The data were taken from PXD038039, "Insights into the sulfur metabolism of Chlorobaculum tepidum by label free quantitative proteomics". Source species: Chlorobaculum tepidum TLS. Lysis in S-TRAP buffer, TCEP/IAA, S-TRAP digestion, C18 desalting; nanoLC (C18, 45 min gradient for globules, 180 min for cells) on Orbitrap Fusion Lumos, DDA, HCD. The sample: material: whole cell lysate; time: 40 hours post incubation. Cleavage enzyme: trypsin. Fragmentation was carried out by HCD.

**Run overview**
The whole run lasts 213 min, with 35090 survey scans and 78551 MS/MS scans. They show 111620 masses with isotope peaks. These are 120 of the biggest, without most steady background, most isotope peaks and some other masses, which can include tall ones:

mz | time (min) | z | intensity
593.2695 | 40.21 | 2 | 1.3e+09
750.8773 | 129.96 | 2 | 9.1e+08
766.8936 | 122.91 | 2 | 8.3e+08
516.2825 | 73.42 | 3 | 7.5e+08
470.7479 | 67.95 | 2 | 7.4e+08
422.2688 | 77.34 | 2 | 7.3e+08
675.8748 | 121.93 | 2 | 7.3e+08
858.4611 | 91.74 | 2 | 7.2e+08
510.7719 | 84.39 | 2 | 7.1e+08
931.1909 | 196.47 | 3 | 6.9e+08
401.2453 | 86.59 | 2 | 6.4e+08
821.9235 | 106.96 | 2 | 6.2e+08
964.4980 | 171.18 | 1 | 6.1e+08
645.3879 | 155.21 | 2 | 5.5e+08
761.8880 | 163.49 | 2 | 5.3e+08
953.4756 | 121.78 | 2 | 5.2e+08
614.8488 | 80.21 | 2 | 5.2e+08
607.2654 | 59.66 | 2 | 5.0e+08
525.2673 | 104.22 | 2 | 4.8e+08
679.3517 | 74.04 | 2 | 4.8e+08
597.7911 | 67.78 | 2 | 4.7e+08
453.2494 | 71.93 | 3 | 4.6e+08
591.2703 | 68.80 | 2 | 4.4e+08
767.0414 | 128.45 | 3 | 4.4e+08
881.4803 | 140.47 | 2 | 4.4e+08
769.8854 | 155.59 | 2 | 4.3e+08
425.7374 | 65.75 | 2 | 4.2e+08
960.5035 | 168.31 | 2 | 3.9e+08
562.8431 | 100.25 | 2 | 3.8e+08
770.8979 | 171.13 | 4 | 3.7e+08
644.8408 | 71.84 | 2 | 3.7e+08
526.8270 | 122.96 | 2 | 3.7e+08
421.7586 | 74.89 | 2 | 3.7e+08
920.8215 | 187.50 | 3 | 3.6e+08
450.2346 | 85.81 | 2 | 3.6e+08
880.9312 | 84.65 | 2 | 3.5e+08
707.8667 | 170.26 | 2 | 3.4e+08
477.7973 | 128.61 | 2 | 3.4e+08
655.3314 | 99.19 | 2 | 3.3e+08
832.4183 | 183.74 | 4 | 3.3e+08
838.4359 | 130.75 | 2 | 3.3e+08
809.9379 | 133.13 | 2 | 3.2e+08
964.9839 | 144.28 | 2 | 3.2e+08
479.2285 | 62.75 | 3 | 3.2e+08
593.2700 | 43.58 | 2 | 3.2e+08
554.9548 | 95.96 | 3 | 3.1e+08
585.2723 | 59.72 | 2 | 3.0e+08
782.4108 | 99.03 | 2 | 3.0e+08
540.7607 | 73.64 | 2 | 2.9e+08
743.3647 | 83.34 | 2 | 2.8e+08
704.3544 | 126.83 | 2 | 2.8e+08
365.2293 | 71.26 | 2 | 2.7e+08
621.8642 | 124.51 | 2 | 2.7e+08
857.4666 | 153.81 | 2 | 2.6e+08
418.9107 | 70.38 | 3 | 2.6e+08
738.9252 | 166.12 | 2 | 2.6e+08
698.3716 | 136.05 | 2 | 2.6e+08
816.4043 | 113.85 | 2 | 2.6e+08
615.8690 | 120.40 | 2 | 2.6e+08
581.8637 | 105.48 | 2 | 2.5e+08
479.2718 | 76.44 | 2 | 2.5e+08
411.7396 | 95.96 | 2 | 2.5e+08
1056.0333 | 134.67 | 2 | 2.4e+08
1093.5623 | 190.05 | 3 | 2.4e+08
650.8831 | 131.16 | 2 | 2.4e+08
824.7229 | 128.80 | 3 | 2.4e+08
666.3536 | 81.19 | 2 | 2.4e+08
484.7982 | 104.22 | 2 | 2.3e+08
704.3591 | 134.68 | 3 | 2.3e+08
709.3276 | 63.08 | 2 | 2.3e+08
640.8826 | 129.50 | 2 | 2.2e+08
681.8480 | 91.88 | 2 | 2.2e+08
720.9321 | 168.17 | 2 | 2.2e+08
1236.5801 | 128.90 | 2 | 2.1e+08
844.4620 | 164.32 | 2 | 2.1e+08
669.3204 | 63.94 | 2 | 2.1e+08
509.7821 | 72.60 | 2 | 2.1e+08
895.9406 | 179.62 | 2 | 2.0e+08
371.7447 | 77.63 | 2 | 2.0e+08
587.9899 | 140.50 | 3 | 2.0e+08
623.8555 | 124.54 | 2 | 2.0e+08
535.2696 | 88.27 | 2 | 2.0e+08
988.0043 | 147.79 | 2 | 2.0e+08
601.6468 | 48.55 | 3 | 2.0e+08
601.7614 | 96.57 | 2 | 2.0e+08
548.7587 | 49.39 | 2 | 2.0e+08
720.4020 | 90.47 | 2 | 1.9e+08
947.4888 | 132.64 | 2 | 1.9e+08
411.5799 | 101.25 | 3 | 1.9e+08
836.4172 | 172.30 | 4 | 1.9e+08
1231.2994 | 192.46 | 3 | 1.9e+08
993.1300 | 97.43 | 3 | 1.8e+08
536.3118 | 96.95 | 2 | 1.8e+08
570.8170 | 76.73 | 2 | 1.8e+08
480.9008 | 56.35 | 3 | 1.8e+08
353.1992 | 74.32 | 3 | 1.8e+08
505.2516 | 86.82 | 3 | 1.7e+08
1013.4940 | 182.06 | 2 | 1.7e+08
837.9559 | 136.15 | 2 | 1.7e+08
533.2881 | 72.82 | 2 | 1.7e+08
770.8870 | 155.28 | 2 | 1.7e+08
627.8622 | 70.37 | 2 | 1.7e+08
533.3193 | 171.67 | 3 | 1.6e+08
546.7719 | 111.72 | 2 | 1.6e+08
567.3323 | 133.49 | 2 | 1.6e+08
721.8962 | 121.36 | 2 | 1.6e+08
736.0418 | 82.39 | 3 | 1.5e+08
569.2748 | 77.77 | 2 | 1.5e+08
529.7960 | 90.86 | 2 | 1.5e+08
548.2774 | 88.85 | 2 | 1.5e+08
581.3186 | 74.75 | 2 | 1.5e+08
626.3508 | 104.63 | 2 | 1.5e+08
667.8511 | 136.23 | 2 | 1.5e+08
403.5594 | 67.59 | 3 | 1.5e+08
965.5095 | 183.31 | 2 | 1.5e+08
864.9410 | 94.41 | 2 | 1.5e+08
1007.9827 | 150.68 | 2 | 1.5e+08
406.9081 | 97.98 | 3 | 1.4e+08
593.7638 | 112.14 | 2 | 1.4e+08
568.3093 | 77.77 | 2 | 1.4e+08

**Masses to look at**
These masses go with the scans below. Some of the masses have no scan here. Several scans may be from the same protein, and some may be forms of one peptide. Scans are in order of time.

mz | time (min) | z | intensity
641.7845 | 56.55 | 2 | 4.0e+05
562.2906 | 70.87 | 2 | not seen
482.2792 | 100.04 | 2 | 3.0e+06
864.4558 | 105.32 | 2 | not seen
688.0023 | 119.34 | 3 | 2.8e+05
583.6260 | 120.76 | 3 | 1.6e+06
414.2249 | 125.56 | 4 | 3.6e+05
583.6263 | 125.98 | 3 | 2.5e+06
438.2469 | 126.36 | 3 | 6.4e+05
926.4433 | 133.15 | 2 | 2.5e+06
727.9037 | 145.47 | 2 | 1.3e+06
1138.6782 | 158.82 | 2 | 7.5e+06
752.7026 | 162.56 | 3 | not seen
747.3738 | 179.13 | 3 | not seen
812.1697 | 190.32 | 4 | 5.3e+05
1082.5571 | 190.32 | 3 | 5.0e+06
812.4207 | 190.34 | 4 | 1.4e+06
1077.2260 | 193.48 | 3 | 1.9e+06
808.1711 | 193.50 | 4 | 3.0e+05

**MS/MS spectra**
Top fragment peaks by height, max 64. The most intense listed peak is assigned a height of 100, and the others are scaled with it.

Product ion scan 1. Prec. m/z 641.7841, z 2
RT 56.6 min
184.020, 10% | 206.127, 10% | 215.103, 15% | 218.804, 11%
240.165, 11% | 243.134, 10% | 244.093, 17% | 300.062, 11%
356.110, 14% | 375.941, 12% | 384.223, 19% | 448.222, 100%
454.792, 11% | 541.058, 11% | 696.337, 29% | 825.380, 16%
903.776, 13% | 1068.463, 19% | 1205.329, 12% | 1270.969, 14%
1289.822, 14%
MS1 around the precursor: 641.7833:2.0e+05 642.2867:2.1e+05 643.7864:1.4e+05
First choice: VDDQEFTPM(ox)GK
Certainty: 0.90
Also possible: none
Source protein: Endonuclease/exonuclease/phosphatase domain-containing protein (CT0957, Q8KDT7)
Peaks accounted for: 448.222 -> y_4, 696.337 -> y_6 +FT, 825.380 -> y_7 +E, 1068.463 -> y_9 +DQ, 215.103 -> b_2 +VD, 384.223 -> y_4-CH4SO, 244.093 -> internal DQ

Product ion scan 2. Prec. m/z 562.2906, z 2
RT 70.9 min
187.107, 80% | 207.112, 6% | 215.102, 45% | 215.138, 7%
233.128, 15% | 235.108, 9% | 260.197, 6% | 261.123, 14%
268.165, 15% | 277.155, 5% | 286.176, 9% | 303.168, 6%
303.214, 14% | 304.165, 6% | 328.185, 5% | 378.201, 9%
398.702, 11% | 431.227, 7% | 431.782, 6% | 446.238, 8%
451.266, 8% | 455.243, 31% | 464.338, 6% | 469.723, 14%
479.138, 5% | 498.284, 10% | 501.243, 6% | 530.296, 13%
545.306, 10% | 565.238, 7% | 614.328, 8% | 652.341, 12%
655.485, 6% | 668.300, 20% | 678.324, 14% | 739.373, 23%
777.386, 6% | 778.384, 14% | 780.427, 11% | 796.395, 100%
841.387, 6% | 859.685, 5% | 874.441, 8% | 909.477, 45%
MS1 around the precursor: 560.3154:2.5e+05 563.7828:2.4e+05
First choice: DVLGSSFDRK
Certainty: 0.99
Also possible: none
Source protein: Endonuclease/exonuclease/phosphatase domain-containing protein (CT0957, Q8KDT7)
Peaks accounted for: 303.214 -> y_2 +RK, 652.341 -> y_5 +SFD, 739.373 -> y_6 +S, 796.395 -> y_7 +G, 398.702 -> y_7 2+, 909.477 -> y_8 +L, 455.243 -> y_8 2+, 215.102 -> b_2 +DV, 328.185 -> b_3 +L, 778.384 -> y_7-H2O, 446.238 -> y_8-H2O 2+, 187.107 -> a_2, 207.112 -> internal SF-CO, 235.108 -> internal SF

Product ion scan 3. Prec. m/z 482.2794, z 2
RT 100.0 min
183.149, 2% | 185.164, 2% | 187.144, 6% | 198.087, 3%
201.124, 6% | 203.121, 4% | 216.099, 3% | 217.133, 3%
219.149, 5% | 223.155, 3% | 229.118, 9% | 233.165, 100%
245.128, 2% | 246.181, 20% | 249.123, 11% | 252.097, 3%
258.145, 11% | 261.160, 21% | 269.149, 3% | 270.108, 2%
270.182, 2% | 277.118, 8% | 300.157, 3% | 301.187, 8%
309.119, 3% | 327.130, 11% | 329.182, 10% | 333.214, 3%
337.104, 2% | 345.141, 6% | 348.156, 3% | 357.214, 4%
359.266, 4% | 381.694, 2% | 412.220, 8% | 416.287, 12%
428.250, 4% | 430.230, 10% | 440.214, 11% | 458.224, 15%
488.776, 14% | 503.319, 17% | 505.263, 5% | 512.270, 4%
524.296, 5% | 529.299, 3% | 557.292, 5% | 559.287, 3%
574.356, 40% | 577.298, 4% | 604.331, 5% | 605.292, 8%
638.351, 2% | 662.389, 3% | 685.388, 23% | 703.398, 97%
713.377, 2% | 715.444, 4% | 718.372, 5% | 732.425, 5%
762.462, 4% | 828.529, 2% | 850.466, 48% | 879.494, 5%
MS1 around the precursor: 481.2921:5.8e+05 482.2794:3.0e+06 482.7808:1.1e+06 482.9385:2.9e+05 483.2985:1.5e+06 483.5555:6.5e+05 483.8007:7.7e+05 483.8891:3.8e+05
First choice: LFEASGLVK
Certainty: 0.99
Also possible: none
Source protein: DNA recombination protein RmuC (CT1149, Q8KDA5)
Peaks accounted for: 246.181 -> y_2 +VK, 359.266 -> y_3 +L, 416.287 -> y_4 +G, 503.319 -> y_5 +S, 574.356 -> y_6 +A, 703.398 -> y_7 +E, 850.466 -> y_8 +F, 261.160 -> b_2 +LF, 605.292 -> b_6, 718.372 -> b_7 +L, 685.388 -> y_7-H2O, 233.165 -> a_2, 577.298 -> a_6, 198.087 -> internal ASG-H2O, 216.099 -> internal ASG, 249.123 -> internal FE-CO, 258.145 -> internal SGL, 270.182 -> internal GLV, 277.118 -> internal FE, 329.182 -> internal ASGL, 345.141 -> internal EASG, 348.156 -> internal FEA, 357.214 -> internal SGLV

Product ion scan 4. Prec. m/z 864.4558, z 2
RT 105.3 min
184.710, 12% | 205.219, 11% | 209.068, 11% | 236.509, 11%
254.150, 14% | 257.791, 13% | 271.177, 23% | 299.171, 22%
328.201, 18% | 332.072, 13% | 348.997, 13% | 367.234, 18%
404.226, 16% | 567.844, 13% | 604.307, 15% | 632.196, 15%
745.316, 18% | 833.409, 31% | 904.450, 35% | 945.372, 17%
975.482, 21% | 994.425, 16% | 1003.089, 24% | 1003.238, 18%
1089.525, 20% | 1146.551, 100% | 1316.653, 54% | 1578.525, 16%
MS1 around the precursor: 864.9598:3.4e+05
First choice: IGAGLGIGNAAASAAEGTAR
Certainty: 0.90
Also possible: none
Source protein: ATP synthase subunit c (atpE, Q8KGE8)
Peaks accounted for: 404.226 -> y_4, 604.307 -> y_6 +AE, 833.409 -> y_9 +ASA, 904.450 -> y_10 +A, 975.482 -> y_11 +A, 1089.525 -> y_12 +N, 1146.551 -> y_13 +G, 1316.653 -> y_15 +GI, 299.171 -> b_4, 271.177 -> a_4

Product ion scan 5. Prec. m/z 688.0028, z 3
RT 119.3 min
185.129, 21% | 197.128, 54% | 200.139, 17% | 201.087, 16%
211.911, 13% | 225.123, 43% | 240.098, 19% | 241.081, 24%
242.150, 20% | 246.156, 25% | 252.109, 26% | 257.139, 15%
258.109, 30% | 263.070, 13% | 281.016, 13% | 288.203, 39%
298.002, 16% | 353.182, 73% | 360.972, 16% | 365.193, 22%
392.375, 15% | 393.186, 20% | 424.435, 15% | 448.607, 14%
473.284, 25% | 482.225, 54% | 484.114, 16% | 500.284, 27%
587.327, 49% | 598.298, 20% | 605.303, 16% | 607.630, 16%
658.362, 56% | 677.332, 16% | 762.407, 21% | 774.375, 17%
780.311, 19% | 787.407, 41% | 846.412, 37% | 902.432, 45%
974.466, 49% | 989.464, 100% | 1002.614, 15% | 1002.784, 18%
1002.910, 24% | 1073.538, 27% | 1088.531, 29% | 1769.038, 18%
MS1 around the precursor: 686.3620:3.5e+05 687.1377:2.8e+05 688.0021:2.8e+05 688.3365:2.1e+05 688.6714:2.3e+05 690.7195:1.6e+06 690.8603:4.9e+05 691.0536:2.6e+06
First choice: (pyro)-QLQELNHQVSDEANNLAR
Certainty: 0.99
Also possible: none
Source protein: DNA recombination protein RmuC (CT1149, Q8KDA5)
Peaks accounted for: 246.156 -> y_2 +AR, 473.284 -> y_4 +NL, 587.327 -> y_5 +N, 658.362 -> y_6 +A, 787.407 -> y_7 +E, 902.432 -> y_8 +D, 989.464 -> y_9 +S, 1088.531 -> y_10 +V, 677.332 -> y_12 2+ +HQ, 225.123 -> b_2 +(pyro)-QL, 353.182 -> b_3 +Q, 482.225 -> b_4 +E, 846.412 -> b_7 +LNH, 974.466 -> b_8 +Q, 1073.538 -> b_9 +V, 197.128 -> a_2, 185.129 -> internal LA, 201.087 -> internal EA, 240.098 -> internal QE-H2O, 242.150 -> internal LQ, 252.109 -> internal NH, 258.109 -> internal QE, 365.193 -> internal LNH

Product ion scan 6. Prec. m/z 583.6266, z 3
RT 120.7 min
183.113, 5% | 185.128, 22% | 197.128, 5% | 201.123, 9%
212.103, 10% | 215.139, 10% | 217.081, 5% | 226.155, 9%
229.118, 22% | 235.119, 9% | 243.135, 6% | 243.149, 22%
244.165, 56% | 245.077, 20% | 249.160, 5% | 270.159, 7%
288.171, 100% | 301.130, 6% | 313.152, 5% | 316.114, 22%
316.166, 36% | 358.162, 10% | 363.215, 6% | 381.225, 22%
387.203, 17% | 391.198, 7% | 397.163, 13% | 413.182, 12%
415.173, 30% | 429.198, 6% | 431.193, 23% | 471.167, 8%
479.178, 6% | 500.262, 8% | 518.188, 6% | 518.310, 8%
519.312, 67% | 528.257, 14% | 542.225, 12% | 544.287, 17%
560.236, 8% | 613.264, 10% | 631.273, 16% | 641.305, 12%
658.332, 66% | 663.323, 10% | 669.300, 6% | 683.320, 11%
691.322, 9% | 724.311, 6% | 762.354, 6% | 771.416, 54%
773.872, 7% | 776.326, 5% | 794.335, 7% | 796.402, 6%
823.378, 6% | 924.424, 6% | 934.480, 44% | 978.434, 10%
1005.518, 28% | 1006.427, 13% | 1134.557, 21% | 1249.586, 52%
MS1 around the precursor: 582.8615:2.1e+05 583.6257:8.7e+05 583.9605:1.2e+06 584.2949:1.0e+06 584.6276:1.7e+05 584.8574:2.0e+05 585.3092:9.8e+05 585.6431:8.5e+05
First choice: ALAMLGM(ox)EEIAWIER
Certainty: 0.60
Also possible: none
Source protein: FAD:protein FMN transferase (CT1074, Q8KDH6), if the peptide is right
Peaks accounted for: 1249.586 -> y_10, 185.128 -> b_2 +AL, 387.203 -> b_4 +AM, 773.872 -> y_13-H2O 2+

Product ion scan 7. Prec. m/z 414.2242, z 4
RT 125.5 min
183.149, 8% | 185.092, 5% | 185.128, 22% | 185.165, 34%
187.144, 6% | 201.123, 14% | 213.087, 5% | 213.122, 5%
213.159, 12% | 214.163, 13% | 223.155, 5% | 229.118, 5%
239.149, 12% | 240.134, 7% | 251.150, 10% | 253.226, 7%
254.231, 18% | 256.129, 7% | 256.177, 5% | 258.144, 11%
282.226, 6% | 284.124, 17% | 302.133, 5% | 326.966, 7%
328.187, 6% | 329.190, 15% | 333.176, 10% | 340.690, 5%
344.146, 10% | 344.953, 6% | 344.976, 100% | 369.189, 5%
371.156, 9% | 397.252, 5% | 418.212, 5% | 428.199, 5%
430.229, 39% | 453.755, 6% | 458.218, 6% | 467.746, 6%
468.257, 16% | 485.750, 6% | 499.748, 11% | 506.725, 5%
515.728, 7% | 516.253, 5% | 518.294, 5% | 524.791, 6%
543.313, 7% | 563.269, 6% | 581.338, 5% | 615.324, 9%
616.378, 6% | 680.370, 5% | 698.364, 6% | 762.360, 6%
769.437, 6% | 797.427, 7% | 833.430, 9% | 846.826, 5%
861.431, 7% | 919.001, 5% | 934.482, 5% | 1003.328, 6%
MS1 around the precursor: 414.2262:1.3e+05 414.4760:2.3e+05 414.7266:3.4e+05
First choice: LVRPDFM(ox)VHLPGEK
Certainty: 0.90
Also possible: none
Source protein: DNA recombination protein RmuC (CT1149, Q8KDA5)
Peaks accounted for: 333.176 -> y_3 +GEK, 430.229 -> y_4 +P, 543.313 -> y_5 +L, 680.370 -> y_6 +H, 340.690 -> y_6 2+, 213.159 -> b_2 +LV, 581.338 -> b_5 +RPD, 258.144 -> y_2-H2O, 185.165 -> a_2

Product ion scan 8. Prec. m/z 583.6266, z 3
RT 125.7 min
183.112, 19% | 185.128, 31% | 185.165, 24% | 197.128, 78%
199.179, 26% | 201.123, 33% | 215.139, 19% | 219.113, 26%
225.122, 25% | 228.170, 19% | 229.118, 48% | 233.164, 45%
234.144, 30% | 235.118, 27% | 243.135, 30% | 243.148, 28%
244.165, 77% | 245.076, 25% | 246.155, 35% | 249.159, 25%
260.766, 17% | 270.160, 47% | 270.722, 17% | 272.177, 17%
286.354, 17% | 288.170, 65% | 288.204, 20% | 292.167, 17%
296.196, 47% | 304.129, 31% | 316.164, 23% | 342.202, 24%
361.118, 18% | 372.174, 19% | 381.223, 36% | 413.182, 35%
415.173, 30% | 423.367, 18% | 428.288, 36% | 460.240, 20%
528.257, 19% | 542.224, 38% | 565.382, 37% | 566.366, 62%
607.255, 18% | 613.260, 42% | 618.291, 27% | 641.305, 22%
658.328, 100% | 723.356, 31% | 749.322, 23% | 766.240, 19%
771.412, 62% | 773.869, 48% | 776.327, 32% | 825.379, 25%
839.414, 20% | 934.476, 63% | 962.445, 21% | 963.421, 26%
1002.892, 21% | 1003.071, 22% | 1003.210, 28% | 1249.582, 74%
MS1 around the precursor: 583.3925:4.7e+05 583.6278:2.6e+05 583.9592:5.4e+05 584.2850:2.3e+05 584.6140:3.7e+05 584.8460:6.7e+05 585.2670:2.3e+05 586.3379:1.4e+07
First choice: ALAMLGM(ox)EEIAWIER
Certainty: 0.35
Also possible: ALAM(ox)LGMEEIAWIER [0.05]; FLPDKAIDVMDEAGAR selected as M+1 [0.05]
Source protein: FAD:protein FMN transferase (CT1074, Q8KDH6), if the peptide is right
Peaks accounted for (top candidate): 1249.582 -> y_10, 839.414 -> y_14 2+, 185.128 -> b_2 +AL, 962.445 -> b_9, 773.869 -> y_13-H2O 2+, 228.170 -> a_3

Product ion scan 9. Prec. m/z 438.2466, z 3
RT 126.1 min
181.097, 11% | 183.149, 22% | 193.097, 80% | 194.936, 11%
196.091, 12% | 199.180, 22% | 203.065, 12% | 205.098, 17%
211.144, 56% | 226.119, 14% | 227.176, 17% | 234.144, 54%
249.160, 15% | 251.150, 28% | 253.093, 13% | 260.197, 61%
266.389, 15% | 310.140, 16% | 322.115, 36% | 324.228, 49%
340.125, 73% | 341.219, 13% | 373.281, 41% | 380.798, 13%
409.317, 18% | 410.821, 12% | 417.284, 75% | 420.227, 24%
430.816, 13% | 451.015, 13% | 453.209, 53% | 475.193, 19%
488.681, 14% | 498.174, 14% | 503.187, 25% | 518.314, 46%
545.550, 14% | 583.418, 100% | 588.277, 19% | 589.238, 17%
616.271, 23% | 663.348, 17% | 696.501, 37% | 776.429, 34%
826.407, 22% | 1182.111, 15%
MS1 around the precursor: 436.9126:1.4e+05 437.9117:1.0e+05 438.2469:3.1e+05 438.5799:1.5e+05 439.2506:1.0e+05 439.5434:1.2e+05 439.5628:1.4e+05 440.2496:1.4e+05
First choice: GGYSDHLPLLLK
Certainty: 0.99
Also possible: none
Source protein: Endonuclease/exonuclease/phosphatase domain-containing protein (CT0957, Q8KDT7)
Peaks accounted for: 260.197 -> y_2 +LK, 373.281 -> y_3 +L, 583.418 -> y_5 +PL, 696.501 -> y_6 +L, 417.284 -> y_7 2+ +H, 518.314 -> y_9 2+ +SD, 322.115 -> internal SDH-H2O, 324.228 -> internal LPL, 340.125 -> internal SDH, 453.209 -> internal SDHL, 503.187 -> internal YSDH

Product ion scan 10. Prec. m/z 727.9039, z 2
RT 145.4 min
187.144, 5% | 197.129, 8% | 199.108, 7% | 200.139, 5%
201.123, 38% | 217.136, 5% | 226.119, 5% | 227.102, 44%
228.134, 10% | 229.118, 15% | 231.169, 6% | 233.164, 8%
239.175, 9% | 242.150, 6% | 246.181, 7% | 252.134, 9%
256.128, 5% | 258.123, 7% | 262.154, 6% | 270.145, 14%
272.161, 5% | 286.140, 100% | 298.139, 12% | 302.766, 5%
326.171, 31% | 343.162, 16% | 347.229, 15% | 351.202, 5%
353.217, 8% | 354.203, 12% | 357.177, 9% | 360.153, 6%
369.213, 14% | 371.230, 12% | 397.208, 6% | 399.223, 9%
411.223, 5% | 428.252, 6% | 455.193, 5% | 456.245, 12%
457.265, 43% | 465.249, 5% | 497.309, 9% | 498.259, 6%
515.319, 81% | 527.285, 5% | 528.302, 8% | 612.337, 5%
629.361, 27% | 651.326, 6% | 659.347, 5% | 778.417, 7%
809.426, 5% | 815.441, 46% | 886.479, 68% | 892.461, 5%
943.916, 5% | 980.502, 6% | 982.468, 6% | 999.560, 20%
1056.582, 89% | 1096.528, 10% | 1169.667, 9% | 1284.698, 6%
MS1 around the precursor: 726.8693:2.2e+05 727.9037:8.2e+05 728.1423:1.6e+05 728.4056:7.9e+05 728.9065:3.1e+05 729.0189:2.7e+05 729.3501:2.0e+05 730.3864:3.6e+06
First choice: GIDIGLAWNPATVK
Certainty: 0.99
Also possible: none
Source protein: Endonuclease/exonuclease/phosphatase domain-containing protein (CT0957, Q8KDT7)
Peaks accounted for: 246.181 -> y_2 +VK, 347.229 -> y_3 +T, 515.319 -> y_5 +PA, 629.361 -> y_6 +N, 815.441 -> y_7 +W, 886.479 -> y_8 +A, 999.560 -> y_9 +L, 1056.582 -> y_10 +G, 1169.667 -> y_11 +I, 1284.698 -> y_12 +D, 286.140 -> b_3 +GID, 399.223 -> b_4 +I, 456.245 -> b_5 +G, 497.309 -> y_5-H2O, 612.337 -> y_6-NH3, 371.230 -> a_4, 428.252 -> a_5, 201.123 -> internal TV, 229.118 -> internal ID, 242.150 -> internal GLA, 252.134 -> internal PAT-H2O, 258.123 -> internal AW, 270.145 -> internal PAT, 272.161 -> internal ATV, 369.213 -> internal PATV

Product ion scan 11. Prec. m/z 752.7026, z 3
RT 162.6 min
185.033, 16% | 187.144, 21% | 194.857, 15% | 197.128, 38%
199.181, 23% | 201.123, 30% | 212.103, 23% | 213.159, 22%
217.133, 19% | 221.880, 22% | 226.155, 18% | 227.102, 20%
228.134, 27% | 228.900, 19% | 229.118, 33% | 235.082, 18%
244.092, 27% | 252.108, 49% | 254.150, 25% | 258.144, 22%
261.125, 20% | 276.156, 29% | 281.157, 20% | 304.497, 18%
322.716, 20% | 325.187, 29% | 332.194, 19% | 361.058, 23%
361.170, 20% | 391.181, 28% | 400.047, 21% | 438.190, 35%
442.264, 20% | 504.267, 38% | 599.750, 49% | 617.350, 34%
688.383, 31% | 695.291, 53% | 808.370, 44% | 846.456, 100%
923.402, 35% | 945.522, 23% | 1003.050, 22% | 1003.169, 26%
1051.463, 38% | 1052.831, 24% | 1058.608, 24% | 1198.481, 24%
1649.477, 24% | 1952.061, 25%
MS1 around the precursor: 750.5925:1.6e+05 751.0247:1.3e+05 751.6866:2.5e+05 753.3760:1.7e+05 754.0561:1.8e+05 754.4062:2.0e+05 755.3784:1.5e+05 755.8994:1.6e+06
First choice: NHWEQIDQM(ox)LVSAALLDEK
Certainty: 0.99
Also possible: none
Source protein: Endonuclease/exonuclease/phosphatase domain-containing protein (CT0957, Q8KDT7)
Peaks accounted for: 276.156 -> y_2 +EK, 391.181 -> y_3 +D, 504.267 -> y_4 +L, 617.350 -> y_5 +L, 688.383 -> y_6 +A, 846.456 -> y_8 +SA, 945.522 -> y_9 +V, 1058.608 -> y_10 +L, 252.108 -> b_2 +NH, 438.190 -> b_3 +W, 695.291 -> b_5 +EQ, 808.370 -> b_6 +I, 923.402 -> b_7 +D, 1051.463 -> b_8 +Q, 1198.481 -> b_9 +M(ox), 599.750 -> b_9 2+, 258.144 -> y_2-H2O, 235.082 -> b_2-NH3, 201.123 -> internal ID-CO, 213.159 -> internal LV, 229.118 -> internal ID, 244.092 -> internal DQ, 261.125 -> internal M(ox)L

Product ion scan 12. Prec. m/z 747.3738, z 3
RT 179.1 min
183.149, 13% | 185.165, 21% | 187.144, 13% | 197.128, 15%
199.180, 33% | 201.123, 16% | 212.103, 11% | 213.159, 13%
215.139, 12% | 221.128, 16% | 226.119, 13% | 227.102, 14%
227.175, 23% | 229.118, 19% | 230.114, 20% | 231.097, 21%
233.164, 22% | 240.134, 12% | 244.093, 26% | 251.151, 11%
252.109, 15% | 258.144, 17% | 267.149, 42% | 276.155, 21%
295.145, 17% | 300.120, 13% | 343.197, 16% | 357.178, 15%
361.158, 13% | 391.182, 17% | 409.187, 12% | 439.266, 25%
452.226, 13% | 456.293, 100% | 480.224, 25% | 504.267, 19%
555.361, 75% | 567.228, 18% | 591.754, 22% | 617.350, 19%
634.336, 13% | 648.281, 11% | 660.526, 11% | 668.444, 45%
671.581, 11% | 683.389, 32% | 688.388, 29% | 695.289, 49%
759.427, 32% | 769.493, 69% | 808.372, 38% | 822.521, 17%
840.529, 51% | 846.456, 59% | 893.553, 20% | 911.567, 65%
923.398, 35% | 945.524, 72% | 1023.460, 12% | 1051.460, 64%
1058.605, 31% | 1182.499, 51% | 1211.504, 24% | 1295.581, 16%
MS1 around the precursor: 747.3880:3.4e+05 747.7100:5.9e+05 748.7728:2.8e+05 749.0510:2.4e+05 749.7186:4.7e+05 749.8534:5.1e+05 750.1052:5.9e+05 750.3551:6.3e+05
Relative to scan 11, the neutral mass is about 15.99 Da lighter. The peaks in common include that scan's y_2, y_3, y_4, y_5, y_6, y_8, y_9 and y_10. Moved by the same mass, divided by the ion's charge: that scan's b_9 to 1182.499, b_9 2+ to 591.754.
First choice: NHWEQIDQMLVSAALLDEK
Certainty: 0.99
Also possible: none
Source protein: Endonuclease/exonuclease/phosphatase domain-containing protein (CT0957, Q8KDT7)
Peaks accounted for: 276.155 -> y_2 +EK, 391.182 -> y_3 +D, 504.267 -> y_4 +L, 617.350 -> y_5 +L, 688.388 -> y_6 +A, 759.427 -> y_7 +A, 846.456 -> y_8 +S, 945.524 -> y_9 +V, 1058.605 -> y_10 +L, 252.109 -> b_2 +NH, 567.228 -> b_4 +WE, 695.289 -> b_5 +Q, 808.372 -> b_6 +I, 923.398 -> b_7 +D, 1051.460 -> b_8 +Q, 1182.499 -> b_9 +M, 591.754 -> b_9 2+, 1295.581 -> b_10 +L, 258.144 -> y_2-H2O, 1023.460 -> a_8, 212.103 -> internal SAA-H2O, 230.114 -> internal SAA, 343.197 -> internal SAAL, 357.178 -> internal QID
Probably co-isolated: FFNAMAETSETVAATLVPAIR/3 at m/z 747.05, with 295.145 -> b_2, 409.187 -> b_3, 456.293 -> y_4, 480.224 -> b_4, 555.361 -> y_5, 668.444 -> y_6, 769.493 -> y_7, 840.529 -> y_8, 911.567 -> y_9

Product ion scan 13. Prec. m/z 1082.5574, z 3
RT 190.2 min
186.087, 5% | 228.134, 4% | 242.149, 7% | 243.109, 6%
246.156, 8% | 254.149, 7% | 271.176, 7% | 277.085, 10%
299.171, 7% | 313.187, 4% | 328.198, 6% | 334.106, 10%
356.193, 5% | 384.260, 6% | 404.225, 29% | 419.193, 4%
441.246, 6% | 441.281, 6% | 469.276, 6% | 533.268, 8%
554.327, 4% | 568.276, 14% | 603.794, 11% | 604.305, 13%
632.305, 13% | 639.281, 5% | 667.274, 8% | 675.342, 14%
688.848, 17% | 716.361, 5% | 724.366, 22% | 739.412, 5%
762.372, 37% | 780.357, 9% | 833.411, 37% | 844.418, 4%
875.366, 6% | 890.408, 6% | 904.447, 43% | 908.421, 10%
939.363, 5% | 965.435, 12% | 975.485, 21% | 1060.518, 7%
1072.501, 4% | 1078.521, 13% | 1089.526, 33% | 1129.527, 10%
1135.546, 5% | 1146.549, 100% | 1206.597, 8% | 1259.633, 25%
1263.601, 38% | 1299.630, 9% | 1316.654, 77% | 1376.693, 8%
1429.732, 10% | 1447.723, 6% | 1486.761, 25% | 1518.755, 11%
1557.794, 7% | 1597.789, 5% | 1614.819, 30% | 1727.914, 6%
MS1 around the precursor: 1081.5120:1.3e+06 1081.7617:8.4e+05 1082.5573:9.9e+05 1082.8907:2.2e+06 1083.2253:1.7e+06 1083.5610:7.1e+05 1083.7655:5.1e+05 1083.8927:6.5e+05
Against scan 4, this peptide measures about 1517.75 Da heavier. Recurring here: that scan's y_4, y_6, y_9, y_10, y_11, y_12, y_13 and y_15.
First choice: M(ox)EGLGYLGAGIGAGLAAIGAGLGIGNAAASAAEGTAR
Certainty: 0.99
Also possible: none
Source protein: ATP synthase subunit c (atpE, Q8KGE8)
Peaks accounted for: 246.156 -> y_2 +AR, 404.225 -> y_4 +GT, 533.268 -> y_5 +E, 604.305 -> y_6 +A, 675.342 -> y_7 +A, 762.372 -> y_8 +S, 833.411 -> y_9 +A, 904.447 -> y_10 +A, 975.485 -> y_11 +A, 1089.526 -> y_12 +N, 1146.549 -> y_13 +G, 1259.633 -> y_14 +I, 1316.654 -> y_15 +G, 1429.732 -> y_16 +L, 1486.761 -> y_17 +G, 1557.794 -> y_18 +A, 1614.819 -> y_19 +G, 1727.914 -> y_20 +I, 277.085 -> b_2 +M(ox)E, 334.106 -> b_3 +G, 667.274 -> b_6 +LGY, 780.357 -> b_7 +L, 908.421 -> b_9 +GA, 965.435 -> b_10 +G, 1078.521 -> b_11 +I, 1135.546 -> b_12 +G, 1263.601 -> b_14 +AG, 1376.693 -> b_15 +L, 1447.723 -> b_16 +A, 1518.755 -> b_17 +A, 1072.501 -> y_12-NH3, 1129.527 -> y_13-NH3, 1299.630 -> y_15-NH3, 1597.789 -> y_19-NH3, 716.361 -> b_7-CH4SO, 844.418 -> b_9-CH4SO, 890.408 -> b_9-H2O, 1060.518 -> b_11-H2O, 639.281 -> a_6, 186.087 -> internal NA, 228.134 -> internal GLG, 242.149 -> internal LGA, 243.109 -> internal GNA, 299.171 -> internal LGAG, 313.187 -> internal AGLA, 356.193 -> internal IGNA

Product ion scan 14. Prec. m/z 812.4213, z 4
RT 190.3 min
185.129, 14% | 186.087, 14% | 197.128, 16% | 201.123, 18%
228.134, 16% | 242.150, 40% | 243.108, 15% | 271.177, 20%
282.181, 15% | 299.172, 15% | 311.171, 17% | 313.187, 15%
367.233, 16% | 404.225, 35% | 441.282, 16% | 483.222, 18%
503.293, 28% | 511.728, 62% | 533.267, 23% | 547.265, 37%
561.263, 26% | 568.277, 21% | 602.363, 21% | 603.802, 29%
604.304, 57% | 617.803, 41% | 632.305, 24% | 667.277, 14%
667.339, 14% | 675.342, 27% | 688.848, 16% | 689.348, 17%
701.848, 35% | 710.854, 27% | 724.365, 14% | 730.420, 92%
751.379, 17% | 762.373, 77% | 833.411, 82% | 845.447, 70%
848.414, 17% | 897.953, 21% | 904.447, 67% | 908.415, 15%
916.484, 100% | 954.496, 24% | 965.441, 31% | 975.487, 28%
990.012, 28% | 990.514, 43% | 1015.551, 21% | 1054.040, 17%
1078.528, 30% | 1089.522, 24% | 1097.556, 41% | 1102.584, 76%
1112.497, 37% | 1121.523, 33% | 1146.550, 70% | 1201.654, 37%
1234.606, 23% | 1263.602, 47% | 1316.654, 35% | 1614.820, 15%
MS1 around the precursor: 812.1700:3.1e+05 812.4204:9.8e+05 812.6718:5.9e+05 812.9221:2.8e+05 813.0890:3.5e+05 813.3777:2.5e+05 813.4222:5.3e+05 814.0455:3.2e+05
First choice: M(ox)EGLGYLGAGIGAGLAAIGAGLGIGNAAASAAEGTAR selected as M+1
Certainty: 0.90
Also possible: none
Source protein: ATP synthase subunit c (atpE, Q8KGE8)
Peaks accounted for: 404.225 -> y_4, 533.267 -> y_5 +E, 604.304 -> y_6 +A, 675.342 -> y_7 +A, 762.373 -> y_8 +S, 833.411 -> y_9 +A, 904.447 -> y_10 +A, 975.487 -> y_11 +A, 1089.522 -> y_12 +N, 1146.550 -> y_13 +G, 1316.654 -> y_15 +GI, 1614.820 -> y_19, 667.277 -> b_6, 908.415 -> b_9 +LGA, 965.441 -> b_10 +G, 1078.528 -> b_11 +I, 1263.602 -> b_14 +GAG, 186.087 -> internal GAG, 228.134 -> internal GLG, 242.150 -> internal LGA, 243.108 -> internal GNA, 299.172 -> internal LGAG, 313.187 -> internal AGLA

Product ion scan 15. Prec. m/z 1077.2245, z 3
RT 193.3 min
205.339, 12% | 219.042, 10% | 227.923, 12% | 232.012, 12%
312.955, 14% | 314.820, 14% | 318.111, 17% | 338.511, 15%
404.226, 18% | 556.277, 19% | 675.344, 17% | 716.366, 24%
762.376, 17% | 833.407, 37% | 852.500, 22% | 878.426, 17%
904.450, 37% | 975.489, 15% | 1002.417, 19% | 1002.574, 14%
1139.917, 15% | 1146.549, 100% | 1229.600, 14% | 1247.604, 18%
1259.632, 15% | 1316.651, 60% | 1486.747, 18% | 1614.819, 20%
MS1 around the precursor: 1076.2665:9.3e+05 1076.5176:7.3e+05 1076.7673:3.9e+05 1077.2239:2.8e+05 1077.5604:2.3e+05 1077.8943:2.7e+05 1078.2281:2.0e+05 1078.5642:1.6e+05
Compared with scan 13, this peptide measures about 16.00 Da lighter. The peaks in common include that scan's y_9, y_10, y_11, y_13, y_14, y_15, y_17 and y_19. Shifted by that mass: scan 13's b_3 to 318.111, b_14 to 1247.604.
First choice: MEGLGYLGAGIGAGLAAIGAGLGIGNAAASAAEGTAR
Certainty: 0.90
Also possible: none
Source protein: ATP synthase subunit c (atpE, Q8KGE8)
Peaks accounted for: 404.226 -> y_4, 675.344 -> y_7 +AAE, 762.376 -> y_8 +S, 833.407 -> y_9 +A, 904.450 -> y_10 +A, 975.489 -> y_11 +A, 1146.549 -> y_13 +GN, 1259.632 -> y_14 +I, 1316.651 -> y_15 +G, 1486.747 -> y_17 +GL, 1614.819 -> y_19 +GA, 318.111 -> b_3 +MEG, 1247.604 -> b_14, 1229.600 -> b_14-H2O

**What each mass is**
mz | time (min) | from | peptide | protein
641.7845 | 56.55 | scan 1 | VDDQEFTPM(ox)GK | Endonuclease/exonuclease/phosphatase domain-containing protein (Q8KDT7)
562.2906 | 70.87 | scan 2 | DVLGSSFDRK | Endonuclease/exonuclease/phosphatase domain-containing protein (Q8KDT7)
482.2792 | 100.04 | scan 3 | LFEASGLVK | DNA recombination protein RmuC (Q8KDA5)
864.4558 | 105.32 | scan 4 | IGAGLGIGNAAASAAEGTAR | atpE
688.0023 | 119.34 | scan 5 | (pyro)-QLQELNHQVSDEANNLAR | DNA recombination protein RmuC (Q8KDA5)
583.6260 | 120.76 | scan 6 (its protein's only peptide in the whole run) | ALAMLGM(ox)EEIAWIER (uncertain) | FAD:protein FMN transferase (Q8KDH6), if the peptide is right (rests on one peptide)
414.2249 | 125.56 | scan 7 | LVRPDFM(ox)VHLPGEK | DNA recombination protein RmuC (Q8KDA5)
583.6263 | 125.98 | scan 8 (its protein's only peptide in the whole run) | ALAMLGM(ox)EEIAWIER (only a guess) | FAD:protein FMN transferase (Q8KDH6), if the peptide is right (rests on one peptide)
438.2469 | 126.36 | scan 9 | GGYSDHLPLLLK | Endonuclease/exonuclease/phosphatase domain-containing protein (Q8KDT7)
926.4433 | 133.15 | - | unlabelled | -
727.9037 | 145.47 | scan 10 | GIDIGLAWNPATVK | Endonuclease/exonuclease/phosphatase domain-containing protein (Q8KDT7)
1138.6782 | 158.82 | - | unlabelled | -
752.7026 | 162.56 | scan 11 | NHWEQIDQM(ox)LVSAALLDEK | Endonuclease/exonuclease/phosphatase domain-containing protein (Q8KDT7)
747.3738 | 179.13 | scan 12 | NHWEQIDQMLVSAALLDEK | Endonuclease/exonuclease/phosphatase domain-containing protein (Q8KDT7)
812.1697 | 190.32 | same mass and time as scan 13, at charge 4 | M(ox)EGLGYLGAGIGAGLAAIGAGLGIGNAAASAAEGTAR | atpE
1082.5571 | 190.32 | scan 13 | M(ox)EGLGYLGAGIGAGLAAIGAGLGIGNAAASAAEGTAR | atpE
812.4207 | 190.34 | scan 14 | M(ox)EGLGYLGAGIGAGLAAIGAGLGIGNAAASAAEGTAR selected as M+1 | atpE
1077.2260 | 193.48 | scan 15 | MEGLGYLGAGIGAGLAAIGAGLGIGNAAASAAEGTAR | atpE
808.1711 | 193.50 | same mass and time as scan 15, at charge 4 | MEGLGYLGAGIGAGLAAIGAGLGIGNAAASAAEGTAR | atpE

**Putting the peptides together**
- Scans 1, 2, 9, 10, 11 and 12: 5 peptides of Endonuclease/exonuclease/phosphatase domain-containing protein (CT0957, Q8KDT7). These scans cover residues 52-62, 132-145, 238-247, 274-292 and 328-339 of its 344 residues.
- Scans 3, 5 and 7: 3 peptides of DNA recombination protein RmuC (CT1149, Q8KDA5). These scans cover residues 157-174, 194-202 and 219-232 of its 429 residues.
- Scans 4, 13, 14 and 15: 2 peptides of ATP synthase subunit c (atpE, Q8KGE8). These scans cover residues 1-37 of its 73 residues.